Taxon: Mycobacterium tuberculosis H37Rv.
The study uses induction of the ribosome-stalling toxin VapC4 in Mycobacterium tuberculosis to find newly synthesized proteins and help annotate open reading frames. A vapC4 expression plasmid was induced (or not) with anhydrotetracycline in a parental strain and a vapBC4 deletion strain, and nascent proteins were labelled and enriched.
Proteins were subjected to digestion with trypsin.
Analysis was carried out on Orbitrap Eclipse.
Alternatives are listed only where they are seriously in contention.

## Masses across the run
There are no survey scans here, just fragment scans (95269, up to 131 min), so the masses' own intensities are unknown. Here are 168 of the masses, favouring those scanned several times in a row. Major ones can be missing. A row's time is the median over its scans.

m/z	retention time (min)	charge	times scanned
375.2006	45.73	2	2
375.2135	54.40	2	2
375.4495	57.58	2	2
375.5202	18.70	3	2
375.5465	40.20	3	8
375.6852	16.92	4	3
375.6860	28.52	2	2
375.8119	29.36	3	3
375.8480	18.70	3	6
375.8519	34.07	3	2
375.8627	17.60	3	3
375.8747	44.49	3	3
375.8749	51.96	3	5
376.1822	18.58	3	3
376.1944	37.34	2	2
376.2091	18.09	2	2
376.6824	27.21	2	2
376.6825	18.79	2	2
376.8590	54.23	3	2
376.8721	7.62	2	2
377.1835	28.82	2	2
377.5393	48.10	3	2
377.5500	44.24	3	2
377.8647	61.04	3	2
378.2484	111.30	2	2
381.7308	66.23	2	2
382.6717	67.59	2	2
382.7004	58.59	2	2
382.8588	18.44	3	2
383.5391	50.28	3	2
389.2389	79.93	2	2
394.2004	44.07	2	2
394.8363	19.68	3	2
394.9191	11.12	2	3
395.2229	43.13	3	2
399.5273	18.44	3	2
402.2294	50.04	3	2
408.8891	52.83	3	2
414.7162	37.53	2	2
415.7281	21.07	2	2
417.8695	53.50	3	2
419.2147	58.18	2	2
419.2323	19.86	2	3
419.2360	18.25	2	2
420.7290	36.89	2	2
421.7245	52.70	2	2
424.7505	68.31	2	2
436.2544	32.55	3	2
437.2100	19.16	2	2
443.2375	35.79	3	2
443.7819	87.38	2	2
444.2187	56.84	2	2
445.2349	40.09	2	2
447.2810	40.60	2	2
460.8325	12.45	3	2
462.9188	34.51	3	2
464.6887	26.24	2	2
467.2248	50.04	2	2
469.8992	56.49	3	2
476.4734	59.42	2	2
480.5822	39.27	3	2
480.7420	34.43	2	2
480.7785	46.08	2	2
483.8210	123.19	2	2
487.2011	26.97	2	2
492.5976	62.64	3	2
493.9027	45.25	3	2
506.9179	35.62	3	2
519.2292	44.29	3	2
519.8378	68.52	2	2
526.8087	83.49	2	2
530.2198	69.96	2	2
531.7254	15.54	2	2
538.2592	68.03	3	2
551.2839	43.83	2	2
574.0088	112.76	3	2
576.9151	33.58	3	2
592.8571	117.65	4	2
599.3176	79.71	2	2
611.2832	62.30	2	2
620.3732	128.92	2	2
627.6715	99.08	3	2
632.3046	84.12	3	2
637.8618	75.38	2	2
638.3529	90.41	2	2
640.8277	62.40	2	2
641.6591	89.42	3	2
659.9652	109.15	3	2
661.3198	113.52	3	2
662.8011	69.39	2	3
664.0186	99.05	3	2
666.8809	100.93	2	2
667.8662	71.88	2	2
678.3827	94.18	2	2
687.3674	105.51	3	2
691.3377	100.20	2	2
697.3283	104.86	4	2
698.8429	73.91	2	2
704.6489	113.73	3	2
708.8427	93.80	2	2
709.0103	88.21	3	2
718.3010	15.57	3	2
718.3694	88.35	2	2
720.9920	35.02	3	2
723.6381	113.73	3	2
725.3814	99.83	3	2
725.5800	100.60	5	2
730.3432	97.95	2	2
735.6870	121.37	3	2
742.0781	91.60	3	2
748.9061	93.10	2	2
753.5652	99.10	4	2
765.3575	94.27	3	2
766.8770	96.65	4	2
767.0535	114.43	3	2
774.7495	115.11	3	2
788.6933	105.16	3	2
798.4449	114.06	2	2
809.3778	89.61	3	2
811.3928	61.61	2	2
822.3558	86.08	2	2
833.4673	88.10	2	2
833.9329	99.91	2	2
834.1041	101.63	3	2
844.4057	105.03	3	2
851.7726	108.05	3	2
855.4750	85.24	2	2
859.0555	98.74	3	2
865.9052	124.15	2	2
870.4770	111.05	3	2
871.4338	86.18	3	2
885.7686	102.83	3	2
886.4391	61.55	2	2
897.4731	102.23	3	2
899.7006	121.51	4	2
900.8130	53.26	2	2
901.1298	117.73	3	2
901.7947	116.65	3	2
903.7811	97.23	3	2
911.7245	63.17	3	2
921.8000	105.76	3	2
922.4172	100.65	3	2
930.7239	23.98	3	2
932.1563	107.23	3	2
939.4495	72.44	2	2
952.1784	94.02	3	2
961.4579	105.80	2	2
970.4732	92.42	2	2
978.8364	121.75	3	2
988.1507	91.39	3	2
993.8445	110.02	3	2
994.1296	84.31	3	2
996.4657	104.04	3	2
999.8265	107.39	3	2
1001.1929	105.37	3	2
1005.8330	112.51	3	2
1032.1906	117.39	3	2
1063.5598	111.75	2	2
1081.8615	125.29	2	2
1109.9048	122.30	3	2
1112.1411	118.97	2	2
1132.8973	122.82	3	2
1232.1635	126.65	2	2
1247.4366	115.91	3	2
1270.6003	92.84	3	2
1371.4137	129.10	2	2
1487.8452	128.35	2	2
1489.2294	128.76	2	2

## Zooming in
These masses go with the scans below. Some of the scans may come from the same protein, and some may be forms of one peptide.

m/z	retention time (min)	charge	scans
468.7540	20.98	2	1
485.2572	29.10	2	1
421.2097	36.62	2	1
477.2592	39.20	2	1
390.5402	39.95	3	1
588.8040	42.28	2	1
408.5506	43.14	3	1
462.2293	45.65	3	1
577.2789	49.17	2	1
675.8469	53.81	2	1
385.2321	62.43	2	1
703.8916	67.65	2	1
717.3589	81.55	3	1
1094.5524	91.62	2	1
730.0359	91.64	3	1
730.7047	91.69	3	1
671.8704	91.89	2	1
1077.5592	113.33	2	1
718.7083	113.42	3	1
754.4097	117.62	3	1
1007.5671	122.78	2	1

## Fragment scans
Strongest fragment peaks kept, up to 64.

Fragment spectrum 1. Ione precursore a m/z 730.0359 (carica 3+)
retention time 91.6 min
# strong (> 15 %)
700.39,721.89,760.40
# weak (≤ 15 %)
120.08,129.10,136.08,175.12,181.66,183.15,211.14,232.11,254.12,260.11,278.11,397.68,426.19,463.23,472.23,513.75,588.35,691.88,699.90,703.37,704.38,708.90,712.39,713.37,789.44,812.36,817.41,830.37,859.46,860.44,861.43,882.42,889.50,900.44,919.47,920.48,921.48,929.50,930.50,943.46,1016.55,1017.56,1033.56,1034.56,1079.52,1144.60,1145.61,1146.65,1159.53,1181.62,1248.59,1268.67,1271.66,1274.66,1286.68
Rank 1: C[Carbamidomethyl]VVGPDTTLTDVAVGDGASVVR - 0.99
Protein: Bifunctional protein GlmU (glmU, P9WMN3)
Peak annotations: 175.12 y1+ +R | 588.35 y6+ | 703.37 y7+ +D | 760.40 y8+ +G | 859.46 y9+ +V | 930.50 y10+ +A | 1144.60 y12+ +DV | 260.11 b2+ +C[Carbamidomethyl]V | 830.37 b8+ | 943.46 b9+ +L | 1159.53 b11+ +TD | 812.36 b8-H2O+ | 232.11 a2+ | 1145.61 y12+ 13C

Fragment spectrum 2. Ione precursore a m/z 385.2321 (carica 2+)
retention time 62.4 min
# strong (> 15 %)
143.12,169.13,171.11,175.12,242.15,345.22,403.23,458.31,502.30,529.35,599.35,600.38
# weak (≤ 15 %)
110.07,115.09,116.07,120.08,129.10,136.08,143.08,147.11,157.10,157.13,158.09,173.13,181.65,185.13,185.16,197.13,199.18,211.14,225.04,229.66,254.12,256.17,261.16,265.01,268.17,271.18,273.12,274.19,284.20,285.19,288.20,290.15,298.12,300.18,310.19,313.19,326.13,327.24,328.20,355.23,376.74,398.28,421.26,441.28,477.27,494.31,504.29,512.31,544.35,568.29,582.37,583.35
Rank 1: GIPVLDR - 0.95
Protein: Conserved protein (Rv1118c, O06570)
Peak annotations: 175.12 y1+ +R | 290.15 y2+ +D | 403.23 y3+ +L | 502.30 y4+ +V | 599.35 y5+ +P | 300.18 y5++ | 171.11 b2+ +GI | 268.17 b3+ +P | 158.09 y1-NH3+ | 273.12 y2-NH3+ | 143.12 a2+
Probable second peptide in the scan: GIAAIGIR/2 at m/z 385.75, with 242.15 b3+ | 288.20 y2+ | 313.19 b4+ | 345.22 y3+ | 458.31 y4+ | 529.35 y5+ | 600.38 y6+

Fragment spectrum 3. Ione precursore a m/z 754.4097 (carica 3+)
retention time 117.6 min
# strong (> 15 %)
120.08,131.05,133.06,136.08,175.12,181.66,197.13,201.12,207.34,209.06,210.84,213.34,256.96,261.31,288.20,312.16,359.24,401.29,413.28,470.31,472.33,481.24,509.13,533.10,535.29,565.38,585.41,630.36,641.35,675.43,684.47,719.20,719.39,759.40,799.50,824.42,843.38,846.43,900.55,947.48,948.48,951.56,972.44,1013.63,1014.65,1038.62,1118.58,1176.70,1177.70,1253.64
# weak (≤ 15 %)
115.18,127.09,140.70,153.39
Rank 1: LSSNNAQQELYLTDVIAILR - 0.99
Protein: Bifunctional protein GlmU (glmU, P9WMN3)
Peak annotations: 175.12 y1+ +R | 288.20 y2+ +L | 401.29 y3+ +I | 472.33 y4+ +A | 585.41 y5+ +I | 684.47 y6+ +V | 799.50 y7+ +D | 900.55 y8+ +T | 1013.63 y9+ +L | 1176.70 y10+ +Y | 201.12 b2+ +LS | 972.44 b9+ | 136.08 imm. Y
Probable second peptide in the scan: ASGEMLEAAVIAGLTSEGVDALR/3 at m/z 754.06, with 359.24 y3+ | 630.36 y6+ | 759.40 y7+ | 846.43 y8+ | 947.48 y9+

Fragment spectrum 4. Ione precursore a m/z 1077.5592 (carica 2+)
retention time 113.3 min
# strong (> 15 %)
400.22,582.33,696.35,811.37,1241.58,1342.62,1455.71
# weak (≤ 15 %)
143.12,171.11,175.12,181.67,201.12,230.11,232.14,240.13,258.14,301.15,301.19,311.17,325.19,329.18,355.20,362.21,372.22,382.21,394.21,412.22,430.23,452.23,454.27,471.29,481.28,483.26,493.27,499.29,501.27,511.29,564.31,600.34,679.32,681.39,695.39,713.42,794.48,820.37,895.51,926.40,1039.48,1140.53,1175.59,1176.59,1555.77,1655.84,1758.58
Rank 1: AVSAAVTVLTTTLDDPFGYGR - 0.99
Protein: Bifunctional protein GlmU (glmU, P9WMN3)
Peak annotations: 175.12 y1+ +R | 232.14 y2+ +G | 452.23 y4+ +GY | 696.35 y6+ +PF | 811.37 y7+ +D | 926.40 y8+ +D | 1039.48 y9+ +L | 1140.53 y10+ +T | 1241.58 y11+ +T | 1342.62 y12+ +T | 1455.71 y13+ +L | 1655.84 y15+ +TV | 171.11 b2+ +AV | 258.14 b3+ +S | 329.18 b4+ +A | 400.22 b5+ +A | 499.29 b6+ +V | 600.34 b7+ +T | 679.32 y6-NH3+ | 240.13 b3-H2O+ | 311.17 b4-H2O+ | 382.21 b5-H2O+ | 481.28 b6-H2O+ | 582.33 b7-H2O+ | 681.39 b8-H2O+ | 794.48 b9-H2O+ | 143.12 a2+ | 301.19 a4+ | 372.22 a5+ | 471.29 a6+ | 201.12 internal VT | 230.11 internal SAA

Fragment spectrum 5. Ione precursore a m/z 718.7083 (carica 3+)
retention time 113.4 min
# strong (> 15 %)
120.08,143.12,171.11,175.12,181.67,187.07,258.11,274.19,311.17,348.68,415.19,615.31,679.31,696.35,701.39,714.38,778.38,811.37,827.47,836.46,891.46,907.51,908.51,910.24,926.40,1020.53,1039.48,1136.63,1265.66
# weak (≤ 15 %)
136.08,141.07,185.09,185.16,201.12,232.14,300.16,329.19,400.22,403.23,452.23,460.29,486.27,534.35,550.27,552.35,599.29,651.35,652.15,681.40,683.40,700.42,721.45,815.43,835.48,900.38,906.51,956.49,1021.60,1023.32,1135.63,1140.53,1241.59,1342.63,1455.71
The same neutral mass as scan 4, at another charge and at about the same time. Recurring here: that scan's y6+, y7+, y8+, y9+, y10+, y11+, y12+ and y13+.
Rank 1: AVSAAVTVLTTTLDDPFGYGR - 0.99
Protein: Bifunctional protein GlmU (glmU, P9WMN3)
Peak annotations: 175.12 y1+ +R | 232.14 y2+ +G | 452.23 y4+ +GY | 599.29 y5+ +F | 696.35 y6+ +P | 348.68 y6++ | 811.37 y7+ +D | 926.40 y8+ +D | 1039.48 y9+ +L | 1140.53 y10+ +T | 1241.59 y11+ +T | 1342.63 y12+ +T | 1455.71 y13+ +L | 171.11 b2+ +AV | 329.19 b4+ +SA | 400.22 b5+ +A | 311.17 b4-H2O+ | 681.40 b8-H2O+ | 143.12 a2+ | 201.12 internal VT | 120.08 imm. F | 136.08 imm. Y

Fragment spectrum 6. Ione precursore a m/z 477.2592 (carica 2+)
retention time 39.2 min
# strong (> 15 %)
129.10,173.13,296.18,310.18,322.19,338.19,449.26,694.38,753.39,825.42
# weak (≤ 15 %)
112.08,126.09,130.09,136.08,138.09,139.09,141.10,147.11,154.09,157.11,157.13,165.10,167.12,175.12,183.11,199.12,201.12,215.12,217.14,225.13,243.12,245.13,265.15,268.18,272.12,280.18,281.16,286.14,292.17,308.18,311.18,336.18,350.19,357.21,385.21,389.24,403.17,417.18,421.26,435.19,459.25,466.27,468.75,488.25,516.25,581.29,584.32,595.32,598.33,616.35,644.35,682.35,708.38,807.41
Rank 1: KMIDGVYK - 0.99
Protein: ESX-1 secretion-associated protein EspE (espE, P9WJD3)
Peak annotations: 147.11 y1+ +K | 466.27 y4+ +GVY | 581.29 y5+ +D | 694.38 y6+ +I | 825.42 y7+ +M | 488.25 b4+ | 644.35 b6+ +GV | 807.41 b7+ +Y | 129.10 y1-H2O+ | 130.09 y1-NH3+ | 292.17 y2-H2O+ | 243.12 b2-NH3+ | 616.35 a6+ | 468.75 precursor-NH3++ | 272.12 internal DGV | 286.14 internal IDG | 385.21 internal IDGV | 417.18 internal MIDG | 435.19 internal DGVY | 136.08 imm. Y

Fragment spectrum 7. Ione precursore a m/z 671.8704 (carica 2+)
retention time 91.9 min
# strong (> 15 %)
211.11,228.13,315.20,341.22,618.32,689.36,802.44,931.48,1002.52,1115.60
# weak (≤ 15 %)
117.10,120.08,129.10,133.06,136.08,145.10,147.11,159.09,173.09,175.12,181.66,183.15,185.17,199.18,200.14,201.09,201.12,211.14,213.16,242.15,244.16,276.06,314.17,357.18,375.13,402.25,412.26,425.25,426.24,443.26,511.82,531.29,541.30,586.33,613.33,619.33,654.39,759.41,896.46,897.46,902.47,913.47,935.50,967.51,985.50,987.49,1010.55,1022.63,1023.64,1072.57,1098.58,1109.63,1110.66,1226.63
Rank 1: VQLAELASELNR - 0.99
Protein: Bifunctional protein GlmU (glmU, P9WMN3)
Peak annotations: 175.12 y1+ +R | 402.25 y3+ +LN | 531.29 y4+ +E | 618.32 y5+ +S | 689.36 y6+ +A | 802.44 y7+ +L | 931.48 y8+ +E | 1002.52 y9+ +A | 1115.60 y10+ +L | 228.13 b2+ +VQ | 341.22 b3+ +L | 412.26 b4+ +A | 541.30 b5+ +E | 913.47 y8-H2O+ | 985.50 y9-NH3+ | 1098.58 y10-NH3+ | 1226.63 y11-NH3+ | 613.33 y11-H2O++ | 211.11 b2-NH3+ | 200.14 a2+ | 173.09 internal AE-CO | 201.09 internal AE | 242.15 internal QL | 314.17 internal LAE | 357.18 internal ELN

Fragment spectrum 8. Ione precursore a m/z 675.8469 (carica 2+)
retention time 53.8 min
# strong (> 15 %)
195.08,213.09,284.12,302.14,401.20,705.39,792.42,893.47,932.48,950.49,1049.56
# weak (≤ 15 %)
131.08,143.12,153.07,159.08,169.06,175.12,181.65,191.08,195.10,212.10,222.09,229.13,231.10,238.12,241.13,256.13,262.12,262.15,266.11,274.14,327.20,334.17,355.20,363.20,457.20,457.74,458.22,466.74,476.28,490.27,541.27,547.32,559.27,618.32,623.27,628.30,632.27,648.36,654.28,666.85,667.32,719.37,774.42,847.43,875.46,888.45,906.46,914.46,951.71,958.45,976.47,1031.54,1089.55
Rank 1: [Acetyl]-TSAVGTSGTAITSR - 0.99
Protein: Probable cytochrome c oxidase subunit 3 (ctaE, P9WP67)
Peak annotations: 175.12 y1+ +R | 262.15 y2+ +S | 363.20 y3+ +T | 476.28 y4+ +I | 547.32 y5+ +A | 648.36 y6+ +T | 705.39 y7+ +G | 792.42 y8+ +S | 893.47 y9+ +T | 950.49 y10+ +G | 1049.56 y11+ +V | 231.10 b2+ +[Acetyl]-TS | 302.14 b3+ +A | 401.20 b4+ +V | 458.22 b5+ +G | 559.27 b6+ +T | 1089.55 b12+ | 875.46 y9-H2O+ | 932.48 y10-H2O+ | 466.74 y10-H2O++ | 1031.54 y11-H2O+ | 213.09 b2-H2O+ | 284.12 b3-H2O+ | 541.27 b6-H2O+ | 274.14 a3+ | 666.85 precursor-H2O++ | 131.08 internal SA-CO | 159.08 internal SA

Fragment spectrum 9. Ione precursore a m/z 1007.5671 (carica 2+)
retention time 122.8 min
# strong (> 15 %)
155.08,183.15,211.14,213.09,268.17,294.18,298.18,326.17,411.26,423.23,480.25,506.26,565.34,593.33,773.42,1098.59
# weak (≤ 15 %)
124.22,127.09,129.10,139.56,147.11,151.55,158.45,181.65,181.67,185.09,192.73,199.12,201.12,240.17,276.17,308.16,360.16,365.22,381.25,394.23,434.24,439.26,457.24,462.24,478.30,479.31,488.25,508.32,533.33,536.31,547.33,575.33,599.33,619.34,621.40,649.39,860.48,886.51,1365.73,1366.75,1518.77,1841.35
Rank 1: LPDIPIPGLPDIPGLPDFK - 0.99
Protein: ESX-1 secretion-associated protein EspE (espE, P9WJD3)
Peak annotations: 147.11 y1+ +K | 294.18 y2+ +F | 506.26 y4+ +PD | 773.42 y7+ +PGL | 886.51 y8+ +I | 1098.59 y10+ +PD | 1365.73 y13+ +PGL | 211.14 b2+ +LP | 326.17 b3+ +D | 439.26 b4+ +I | 536.31 b5+ +P | 649.39 b6+ +I | 129.10 y1-H2O+ | 488.25 y4-H2O+ | 308.16 b3-H2O+ | 183.15 a2+ | 298.18 a3+ | 411.26 a4+ | 508.32 a5+ | 621.40 a6+ | 127.09 internal PG-CO | 155.08 internal PG | 185.09 internal PD-CO | 213.09 internal PD | 268.17 internal IPG | 360.16 internal PDF | 365.22 internal PIPG | 381.25 internal IPGL | 423.23 internal PDIP | 478.30 internal PIPGL | 480.25 internal PGLPD | 593.33 internal PGLPDI

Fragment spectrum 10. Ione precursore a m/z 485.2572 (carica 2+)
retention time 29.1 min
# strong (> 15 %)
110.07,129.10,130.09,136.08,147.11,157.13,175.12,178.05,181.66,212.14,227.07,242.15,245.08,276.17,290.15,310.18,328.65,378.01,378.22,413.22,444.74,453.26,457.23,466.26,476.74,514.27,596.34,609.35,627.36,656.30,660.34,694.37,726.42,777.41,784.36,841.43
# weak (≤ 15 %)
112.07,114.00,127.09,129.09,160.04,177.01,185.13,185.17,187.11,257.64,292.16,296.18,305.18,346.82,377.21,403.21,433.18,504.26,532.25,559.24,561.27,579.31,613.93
Compared with scan 6, the neutral mass is about 16.00 Da heavier. Shared peaks include scan 6's y1+, y4+ and y6+. Moved by the same mass: that scan's b4+ to 504.26, b6+ to 660.34, y7+ to 841.43.
Rank 1: KM[Oxidation]IDGVYK - 0.99
Protein: ESX-1 secretion-associated protein EspE (espE, P9WJD3)
Peak annotations: 147.11 y1+ +K | 310.18 y2+ +Y | 466.26 y4+ +GV | 694.37 y6+ +ID | 841.43 y7+ +M[Oxidation] | 504.26 b4+ | 561.27 b5+ +G | 660.34 b6+ +V | 129.10 y1-H2O+ | 130.09 y1-NH3+ | 777.41 y7-CH4SO+ | 212.14 b2-CH4SO+ | 596.34 b6-CH4SO+ | 453.26 precursor-CH4SO++ | 476.74 precursor-NH3++ | 433.18 internal M[Oxidation]IDG | 136.08 imm. Y
Probable second peptide in the scan: LAGAPPGDDR/2 at m/z 484.74, with 175.12 y1+ | 185.13 b2+ | 242.15 b3+ | 290.15 y2+ | 559.24 y5+ | 656.30 y6+ | 784.36 y8+

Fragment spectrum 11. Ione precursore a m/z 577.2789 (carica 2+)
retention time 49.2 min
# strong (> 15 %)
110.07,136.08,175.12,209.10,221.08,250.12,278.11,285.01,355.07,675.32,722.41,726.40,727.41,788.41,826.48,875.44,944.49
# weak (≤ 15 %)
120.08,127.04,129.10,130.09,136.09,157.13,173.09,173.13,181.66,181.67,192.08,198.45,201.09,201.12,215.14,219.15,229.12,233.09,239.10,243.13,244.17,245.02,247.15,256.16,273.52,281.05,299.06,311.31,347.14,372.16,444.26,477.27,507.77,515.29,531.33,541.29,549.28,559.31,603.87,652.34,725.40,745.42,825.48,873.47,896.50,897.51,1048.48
Rank 1: NYSIC[Carbamidomethyl]APATR selected as M+1 - 0.99
Protein: Possible electron transfer protein FdxB (fdxB, P71846)
Peak annotations: 175.12 y1+ +R | 444.26 y4+ +PAT | 515.29 y5+ +A | 675.32 y6+ +C[Carbamidomethyl] | 788.41 y7+ +I | 875.44 y8+ +S | 278.11 b2+ +NY | 347.14 b3-H2O+ | 250.12 a2+ | 136.08 imm. Y

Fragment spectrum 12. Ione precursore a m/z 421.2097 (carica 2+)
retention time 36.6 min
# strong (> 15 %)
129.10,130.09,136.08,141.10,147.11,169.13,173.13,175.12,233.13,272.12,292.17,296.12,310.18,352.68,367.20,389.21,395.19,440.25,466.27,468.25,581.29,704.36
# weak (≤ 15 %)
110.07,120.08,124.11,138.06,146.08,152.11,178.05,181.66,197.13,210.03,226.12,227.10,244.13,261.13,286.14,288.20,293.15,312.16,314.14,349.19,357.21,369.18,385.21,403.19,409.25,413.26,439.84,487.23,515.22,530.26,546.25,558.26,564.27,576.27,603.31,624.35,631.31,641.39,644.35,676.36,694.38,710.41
Compared with scan 10, this peptide measures about 128.10 Da lighter. The peaks in common include that scan's y1+, y2+, y4+ and y6+.
Rank 1: M[Oxidation]IDGVYK - 0.99
Protein: ESX-1 secretion-associated protein EspE (espE, P9WJD3)
Peak annotations: 147.11 y1+ +K | 310.18 y2+ +Y | 409.25 y3+ +V | 466.27 y4+ +G | 581.29 y5+ +D | 694.38 y6+ +I | 261.13 b2+ +M[Oxidation]I | 129.10 y1-H2O+ | 130.09 y1-NH3+ | 292.17 y2-H2O+ | 293.15 y2-NH3+ | 564.27 y5-NH3+ | 676.36 y6-H2O+ | 197.13 b2-CH4SO+ | 312.16 b3-CH4SO+ | 369.18 b4-CH4SO+ | 468.25 b5-CH4SO+ | 631.31 b6-CH4SO+ | 233.13 a2+ | 389.21 precursor-CH4SO++ | 272.12 internal DGV | 286.14 internal IDG | 385.21 internal IDGV | 136.08 imm. Y

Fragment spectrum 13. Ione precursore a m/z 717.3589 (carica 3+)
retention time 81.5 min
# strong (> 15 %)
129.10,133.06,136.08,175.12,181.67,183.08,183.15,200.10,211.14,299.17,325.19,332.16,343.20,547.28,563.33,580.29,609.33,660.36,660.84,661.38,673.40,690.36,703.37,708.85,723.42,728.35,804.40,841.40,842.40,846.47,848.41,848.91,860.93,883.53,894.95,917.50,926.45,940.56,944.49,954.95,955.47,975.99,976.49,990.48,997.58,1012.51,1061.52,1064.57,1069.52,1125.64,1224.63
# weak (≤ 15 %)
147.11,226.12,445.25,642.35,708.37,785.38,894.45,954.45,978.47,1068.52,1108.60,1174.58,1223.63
Rank 1: AQVMGDLDKLTGNM[Oxidation]ISNQAK - 0.90
Protein: ESX-1 secretion-associated protein EspE (espE, P9WJD3)
Peak annotations: 147.11 y1+ +K | 547.28 y5+ | 660.36 y6+ +I | 978.47 y9+ +GNM[Oxidation] | 660.84 y12++ +KLT | 860.93 y16++ | 926.45 y17++ +M | 975.99 y18++ +V | 200.10 b2+ +AQ | 299.17 b3+ +V | 129.10 y1-H2O+ | 642.35 y6-H2O+ | 1061.52 y10-H2O+ | 1174.58 y11-H2O+ | 894.45 y17-CH4SO++ | 183.08 b2-NH3+ | 894.95 y17-CH4SO++ 13C | 976.49 y18++ 13C
Probable second peptide in the scan: IPVQGGPIGGIAISR/2 at m/z 717.93, with 175.12 y1+ | 211.14 b2+ | 673.40 y7+ | 883.53 y9+ | 940.56 y10+ | 997.58 y11+ | 1125.64 y12+

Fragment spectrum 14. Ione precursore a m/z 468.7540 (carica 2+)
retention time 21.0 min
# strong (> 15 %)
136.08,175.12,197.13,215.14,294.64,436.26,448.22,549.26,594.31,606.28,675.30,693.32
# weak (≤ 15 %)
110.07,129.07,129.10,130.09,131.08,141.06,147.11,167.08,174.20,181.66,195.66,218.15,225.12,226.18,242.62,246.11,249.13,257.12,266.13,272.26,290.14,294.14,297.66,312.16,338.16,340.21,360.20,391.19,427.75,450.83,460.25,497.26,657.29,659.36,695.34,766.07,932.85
Rank 1: QLTPHANR - 0.65
Protein: Conserved protein (Rv1118c, O06570), if the peptide is right
Peak annotations: 175.12 y1+ +R | 360.20 y3+ +AN | 497.26 y4+ +H | 249.13 y4++ | 594.31 y5+ +P | 297.66 y5++ | 225.12 b2-NH3+ | 460.25 precursor-NH3++ | 110.07 imm. H
Probable second peptide in the scan: ELSGTGTDR/2 at m/z 468.23, with 290.14 y2+ | 391.19 y3+ | 448.22 y4+ | 549.26 y5+ | 606.28 y6+ | 693.32 y7+

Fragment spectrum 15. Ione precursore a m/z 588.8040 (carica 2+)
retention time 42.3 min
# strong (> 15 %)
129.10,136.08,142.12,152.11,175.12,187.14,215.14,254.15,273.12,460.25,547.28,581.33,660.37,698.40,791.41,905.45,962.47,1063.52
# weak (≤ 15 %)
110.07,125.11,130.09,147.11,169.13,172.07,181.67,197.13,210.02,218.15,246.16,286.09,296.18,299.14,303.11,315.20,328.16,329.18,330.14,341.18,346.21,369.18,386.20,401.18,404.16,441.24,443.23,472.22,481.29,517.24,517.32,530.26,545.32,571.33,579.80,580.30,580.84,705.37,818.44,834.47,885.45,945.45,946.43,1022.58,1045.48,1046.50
Relative to scan 13, this peptide measures about 973.46 Da lighter. Recurring here: that scan's y1+, y5+ and y6+.
Rank 1: LTGNMISNQAK - 0.99
Protein: ESX-1 secretion-associated protein EspE (espE, P9WJD3)
Peak annotations: 147.11 y1+ +K | 218.15 y2+ +A | 346.21 y3+ +Q | 460.25 y4+ +N | 547.28 y5+ +S | 660.37 y6+ +I | 791.41 y7+ +M | 905.45 y8+ +N | 962.47 y9+ +G | 1063.52 y10+ +T | 215.14 b2+ +LT | 386.20 b4+ +GN | 517.24 b5+ +M | 129.10 y1-H2O+ | 130.09 y1-NH3+ | 329.18 y3-NH3+ | 443.23 y4-NH3+ | 530.26 y5-NH3+ | 945.45 y9-NH3+ | 1046.50 y10-NH3+ | 197.13 b2-H2O+ | 254.15 b3-H2O+ | 369.18 b4-NH3+ | 187.14 a2+ | 579.80 precursor-H2O++ | 580.30 precursor-NH3++ | 172.07 internal GN | 273.12 internal TGN | 303.11 internal GNM | 330.14 internal SNQ | 401.18 internal SNQA | 404.16 internal TGNM

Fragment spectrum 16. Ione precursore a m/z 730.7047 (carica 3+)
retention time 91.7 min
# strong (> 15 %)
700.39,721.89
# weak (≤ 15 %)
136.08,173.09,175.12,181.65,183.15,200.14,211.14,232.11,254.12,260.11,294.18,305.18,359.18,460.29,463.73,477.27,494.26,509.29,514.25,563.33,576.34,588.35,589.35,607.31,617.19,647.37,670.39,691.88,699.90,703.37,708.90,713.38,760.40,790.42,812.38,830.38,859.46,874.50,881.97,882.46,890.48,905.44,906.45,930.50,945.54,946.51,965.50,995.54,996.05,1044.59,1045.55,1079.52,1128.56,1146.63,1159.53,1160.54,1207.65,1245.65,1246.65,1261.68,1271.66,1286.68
Rank 1: C[Carbamidomethyl]VVGPDTTLTDVAVGDGASVVR selected as M+2 - 0.90
Protein: Bifunctional protein GlmU (glmU, P9WMN3)
Peak annotations: 175.12 y1+ +R | 460.29 y4+ +SVV | 588.35 y6+ +GA | 703.37 y7+ +D | 760.40 y8+ +G | 859.46 y9+ +V | 930.50 y10+ +A | 1245.65 y13+ +TDV | 260.11 b2+ +C[Carbamidomethyl]V | 359.18 b3+ +V | 830.38 b8+ | 1159.53 b11+ +LTD | 906.45 y19-H2O++ | 812.38 b8-H2O+ | 232.11 a2+ | 1160.54 b11+ 13C | 1246.65 y13+ 13C

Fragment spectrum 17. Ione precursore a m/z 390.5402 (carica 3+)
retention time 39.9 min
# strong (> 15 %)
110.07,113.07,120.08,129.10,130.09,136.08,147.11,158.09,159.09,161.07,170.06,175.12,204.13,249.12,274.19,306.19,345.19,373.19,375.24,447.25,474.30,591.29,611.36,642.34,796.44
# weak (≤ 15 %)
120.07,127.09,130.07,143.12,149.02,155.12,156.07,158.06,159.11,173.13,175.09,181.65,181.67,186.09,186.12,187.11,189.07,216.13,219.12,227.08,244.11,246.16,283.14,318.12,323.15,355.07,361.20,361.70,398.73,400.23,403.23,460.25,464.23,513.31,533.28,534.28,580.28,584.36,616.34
Rank 1: FEPGQHVTVR - 0.99
Protein: Possible electron transfer protein FdxB (fdxB, P71846)
Peak annotations: 175.12 y1+ +R | 274.19 y2+ +V | 375.24 y3+ +T | 474.30 y4+ +V | 611.36 y5+ +H | 306.19 y5++ | 796.44 y7+ +GQ | 398.73 y7++ | 447.25 y8++ +P | 158.09 y1-NH3+ | 361.70 y6-NH3++ | 249.12 a2+ | 283.14 internal PGQ | 323.15 internal GQH | 110.07 imm. H | 120.08 imm. F

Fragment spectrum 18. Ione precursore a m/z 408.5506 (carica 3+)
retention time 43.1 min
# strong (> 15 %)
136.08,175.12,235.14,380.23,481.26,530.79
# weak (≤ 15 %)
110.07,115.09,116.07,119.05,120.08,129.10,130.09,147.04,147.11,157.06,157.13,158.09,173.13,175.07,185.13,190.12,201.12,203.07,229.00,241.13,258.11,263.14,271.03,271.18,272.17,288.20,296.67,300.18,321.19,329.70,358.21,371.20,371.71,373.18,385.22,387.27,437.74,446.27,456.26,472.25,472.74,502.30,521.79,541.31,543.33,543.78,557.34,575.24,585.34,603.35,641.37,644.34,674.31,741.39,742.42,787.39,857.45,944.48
Rank 1: YVSDTRDVLR - 0.99
Protein: ESX-1 secretion-associated protein EspE (espE, P9WJD3)
Peak annotations: 175.12 y1+ +R | 288.20 y2+ +L | 387.27 y3+ +V | 502.30 y4+ +D | 329.70 y5++ +R | 380.23 y6++ +T | 437.74 y7++ +D | 481.26 y8++ +S | 530.79 y9++ +V | 263.14 b2+ +YV | 158.09 y1-NH3+ | 271.18 y2-NH3+ | 641.37 y5-NH3+ | 321.19 y5-NH3++ | 742.42 y6-NH3+ | 371.71 y6-NH3++ | 857.45 y7-NH3+ | 944.48 y8-NH3+ | 472.25 y8-H2O++ | 472.74 y8-NH3++ | 521.79 y9-H2O++ | 235.14 a2+ | 175.07 internal SD-CO | 203.07 internal SD | 373.18 internal DTR | 136.08 imm. Y

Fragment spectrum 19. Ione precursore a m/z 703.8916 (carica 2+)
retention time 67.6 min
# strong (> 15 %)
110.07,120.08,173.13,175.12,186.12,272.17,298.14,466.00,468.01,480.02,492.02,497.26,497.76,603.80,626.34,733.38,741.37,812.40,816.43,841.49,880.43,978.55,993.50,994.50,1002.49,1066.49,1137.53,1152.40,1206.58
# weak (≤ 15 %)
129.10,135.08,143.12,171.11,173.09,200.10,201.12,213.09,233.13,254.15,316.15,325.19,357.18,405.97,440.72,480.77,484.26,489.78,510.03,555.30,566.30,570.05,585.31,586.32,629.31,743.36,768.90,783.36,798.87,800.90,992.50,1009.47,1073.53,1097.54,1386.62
Rank 1: DTVIHPGTQLLGR - 0.90
Protein: Bifunctional protein GlmU (glmU, P9WMN3)
Peak annotations: 175.12 y1+ +R | 841.49 y8+ | 978.55 y9+ +H | 489.78 y9++ | 316.15 b3+ +DTV | 566.30 b5+ +IH | 480.77 y9-H2O++ | 298.14 b3-H2O+ | 110.07 imm. H
Probable second peptide in the scan: AAGADIQVEC[Carbamidomethyl]GDIADAATAHR/3 at m/z 704.66, with 200.10 b3+ | 484.26 y4+ | 555.30 y5+ | 626.34 y6+ | 741.37 y7+ | 812.40 y8+ | 1097.54 y11+

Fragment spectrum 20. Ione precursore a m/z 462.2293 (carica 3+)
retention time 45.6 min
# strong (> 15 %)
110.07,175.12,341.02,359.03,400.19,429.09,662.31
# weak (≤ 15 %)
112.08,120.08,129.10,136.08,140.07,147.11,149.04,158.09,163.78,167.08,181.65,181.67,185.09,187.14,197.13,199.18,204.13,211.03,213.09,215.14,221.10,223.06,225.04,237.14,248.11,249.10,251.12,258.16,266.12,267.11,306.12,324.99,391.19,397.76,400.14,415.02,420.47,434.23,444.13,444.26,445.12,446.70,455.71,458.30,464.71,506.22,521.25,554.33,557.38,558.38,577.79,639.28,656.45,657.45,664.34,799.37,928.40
Rank 1: ETLIEHGVDSER - 0.99
Protein: Possible electron transfer protein FdxB (fdxB, P71846)
Peak annotations: 175.12 y1+ +R | 391.19 y3+ +SE | 506.22 y4+ +D | 662.31 y6+ +GV | 799.37 y7+ +H | 400.19 y7++ | 928.40 y8+ +E | 464.71 y8++ | 521.25 y9++ +I | 577.79 y10++ +L | 158.09 y1-NH3+ | 455.71 y8-H2O++ | 213.09 b2-H2O+ | 110.07 imm. H

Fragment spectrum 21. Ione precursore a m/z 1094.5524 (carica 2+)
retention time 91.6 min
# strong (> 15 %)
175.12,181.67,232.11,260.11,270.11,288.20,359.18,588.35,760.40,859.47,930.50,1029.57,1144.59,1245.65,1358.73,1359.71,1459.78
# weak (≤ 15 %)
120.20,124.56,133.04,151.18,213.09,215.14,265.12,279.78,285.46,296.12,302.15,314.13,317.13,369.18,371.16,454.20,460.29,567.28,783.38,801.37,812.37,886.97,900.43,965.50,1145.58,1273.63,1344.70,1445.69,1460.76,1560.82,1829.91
The same neutral mass as scan 1, in a different charge state and at about the same time. Shared peaks include scan 1's b2+, y1+, y6+, y8+, y9+, y10+ and y12+.
Rank 1: C[Carbamidomethyl]VVGPDTTLTDVAVGDGASVVR - 0.99
Protein: Bifunctional protein GlmU (glmU, P9WMN3)
Peak annotations: 175.12 y1+ +R | 460.29 y4+ +SVV | 588.35 y6+ +GA | 760.40 y8+ +GD | 859.47 y9+ +V | 930.50 y10+ +A | 1029.57 y11+ +V | 1144.59 y12+ +D | 1245.65 y13+ +T | 1358.73 y14+ +L | 1459.78 y15+ +T | 1560.82 y16+ +T | 1829.91 y19+ +GPD | 260.11 b2+ +C[Carbamidomethyl]V | 359.18 b3+ +V | 812.37 b8-H2O+ | 133.04 a1+ | 232.11 a2+ | 213.09 internal PD | 215.14 internal TL | 270.11 internal GPD | 296.12 internal PDT-H2O | 314.13 internal PDT | 369.18 internal VGPD | 371.16 internal GPDT

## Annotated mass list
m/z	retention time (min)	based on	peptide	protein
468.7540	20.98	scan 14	QLTPHANR (uncertain)	Conserved protein (O06570), if the peptide is right
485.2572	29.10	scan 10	KM[Oxidation]IDGVYK	espE
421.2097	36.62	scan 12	M[Oxidation]IDGVYK	espE
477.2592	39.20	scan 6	KMIDGVYK	espE
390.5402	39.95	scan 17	FEPGQHVTVR	fdxB
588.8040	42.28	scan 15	LTGNMISNQAK	espE
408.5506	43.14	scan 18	YVSDTRDVLR	espE
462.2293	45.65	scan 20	ETLIEHGVDSER	fdxB
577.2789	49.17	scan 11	NYSIC[Carbamidomethyl]APATR selected as M+1	fdxB
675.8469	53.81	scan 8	[Acetyl]-TSAVGTSGTAITSR	ctaE
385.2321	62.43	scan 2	GIPVLDR	Conserved protein (O06570)
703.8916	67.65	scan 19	DTVIHPGTQLLGR	glmU
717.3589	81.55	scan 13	AQVMGDLDKLTGNM[Oxidation]ISNQAK	espE
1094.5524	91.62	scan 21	C[Carbamidomethyl]VVGPDTTLTDVAVGDGASVVR	glmU
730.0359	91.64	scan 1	C[Carbamidomethyl]VVGPDTTLTDVAVGDGASVVR	glmU
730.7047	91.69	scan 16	C[Carbamidomethyl]VVGPDTTLTDVAVGDGASVVR selected as M+2	glmU
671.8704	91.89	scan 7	VQLAELASELNR	glmU
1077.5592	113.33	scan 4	AVSAAVTVLTTTLDDPFGYGR	glmU
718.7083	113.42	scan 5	AVSAAVTVLTTTLDDPFGYGR	glmU
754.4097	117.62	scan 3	LSSNNAQQELYLTDVIAILR	glmU
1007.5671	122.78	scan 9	LPDIPIPGLPDIPGLPDFK	espE

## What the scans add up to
- Scans 1, 3, 4, 5, 7, 16, 19 and 21: 5 peptides of Bifunctional protein GlmU (glmU, P9WMN3). These scans cover residues 132-152, 199-218, 242-253, 283-295 and 302-323 of its 495 residues.
- Scans 6, 9, 10, 12, 13, 15 and 18: 6 peptides of ESX-1 secretion-associated protein EspE (espE, P9WJD3). These scans cover residues 75-104, 108-115 and 202-220 of its 402 residues.
- Scans 11, 17 and 20: 3 peptides of Possible electron transfer protein FdxB (fdxB, P71846). These scans cover residues 372-381, 392-401 and 563-574 of its 685 residues.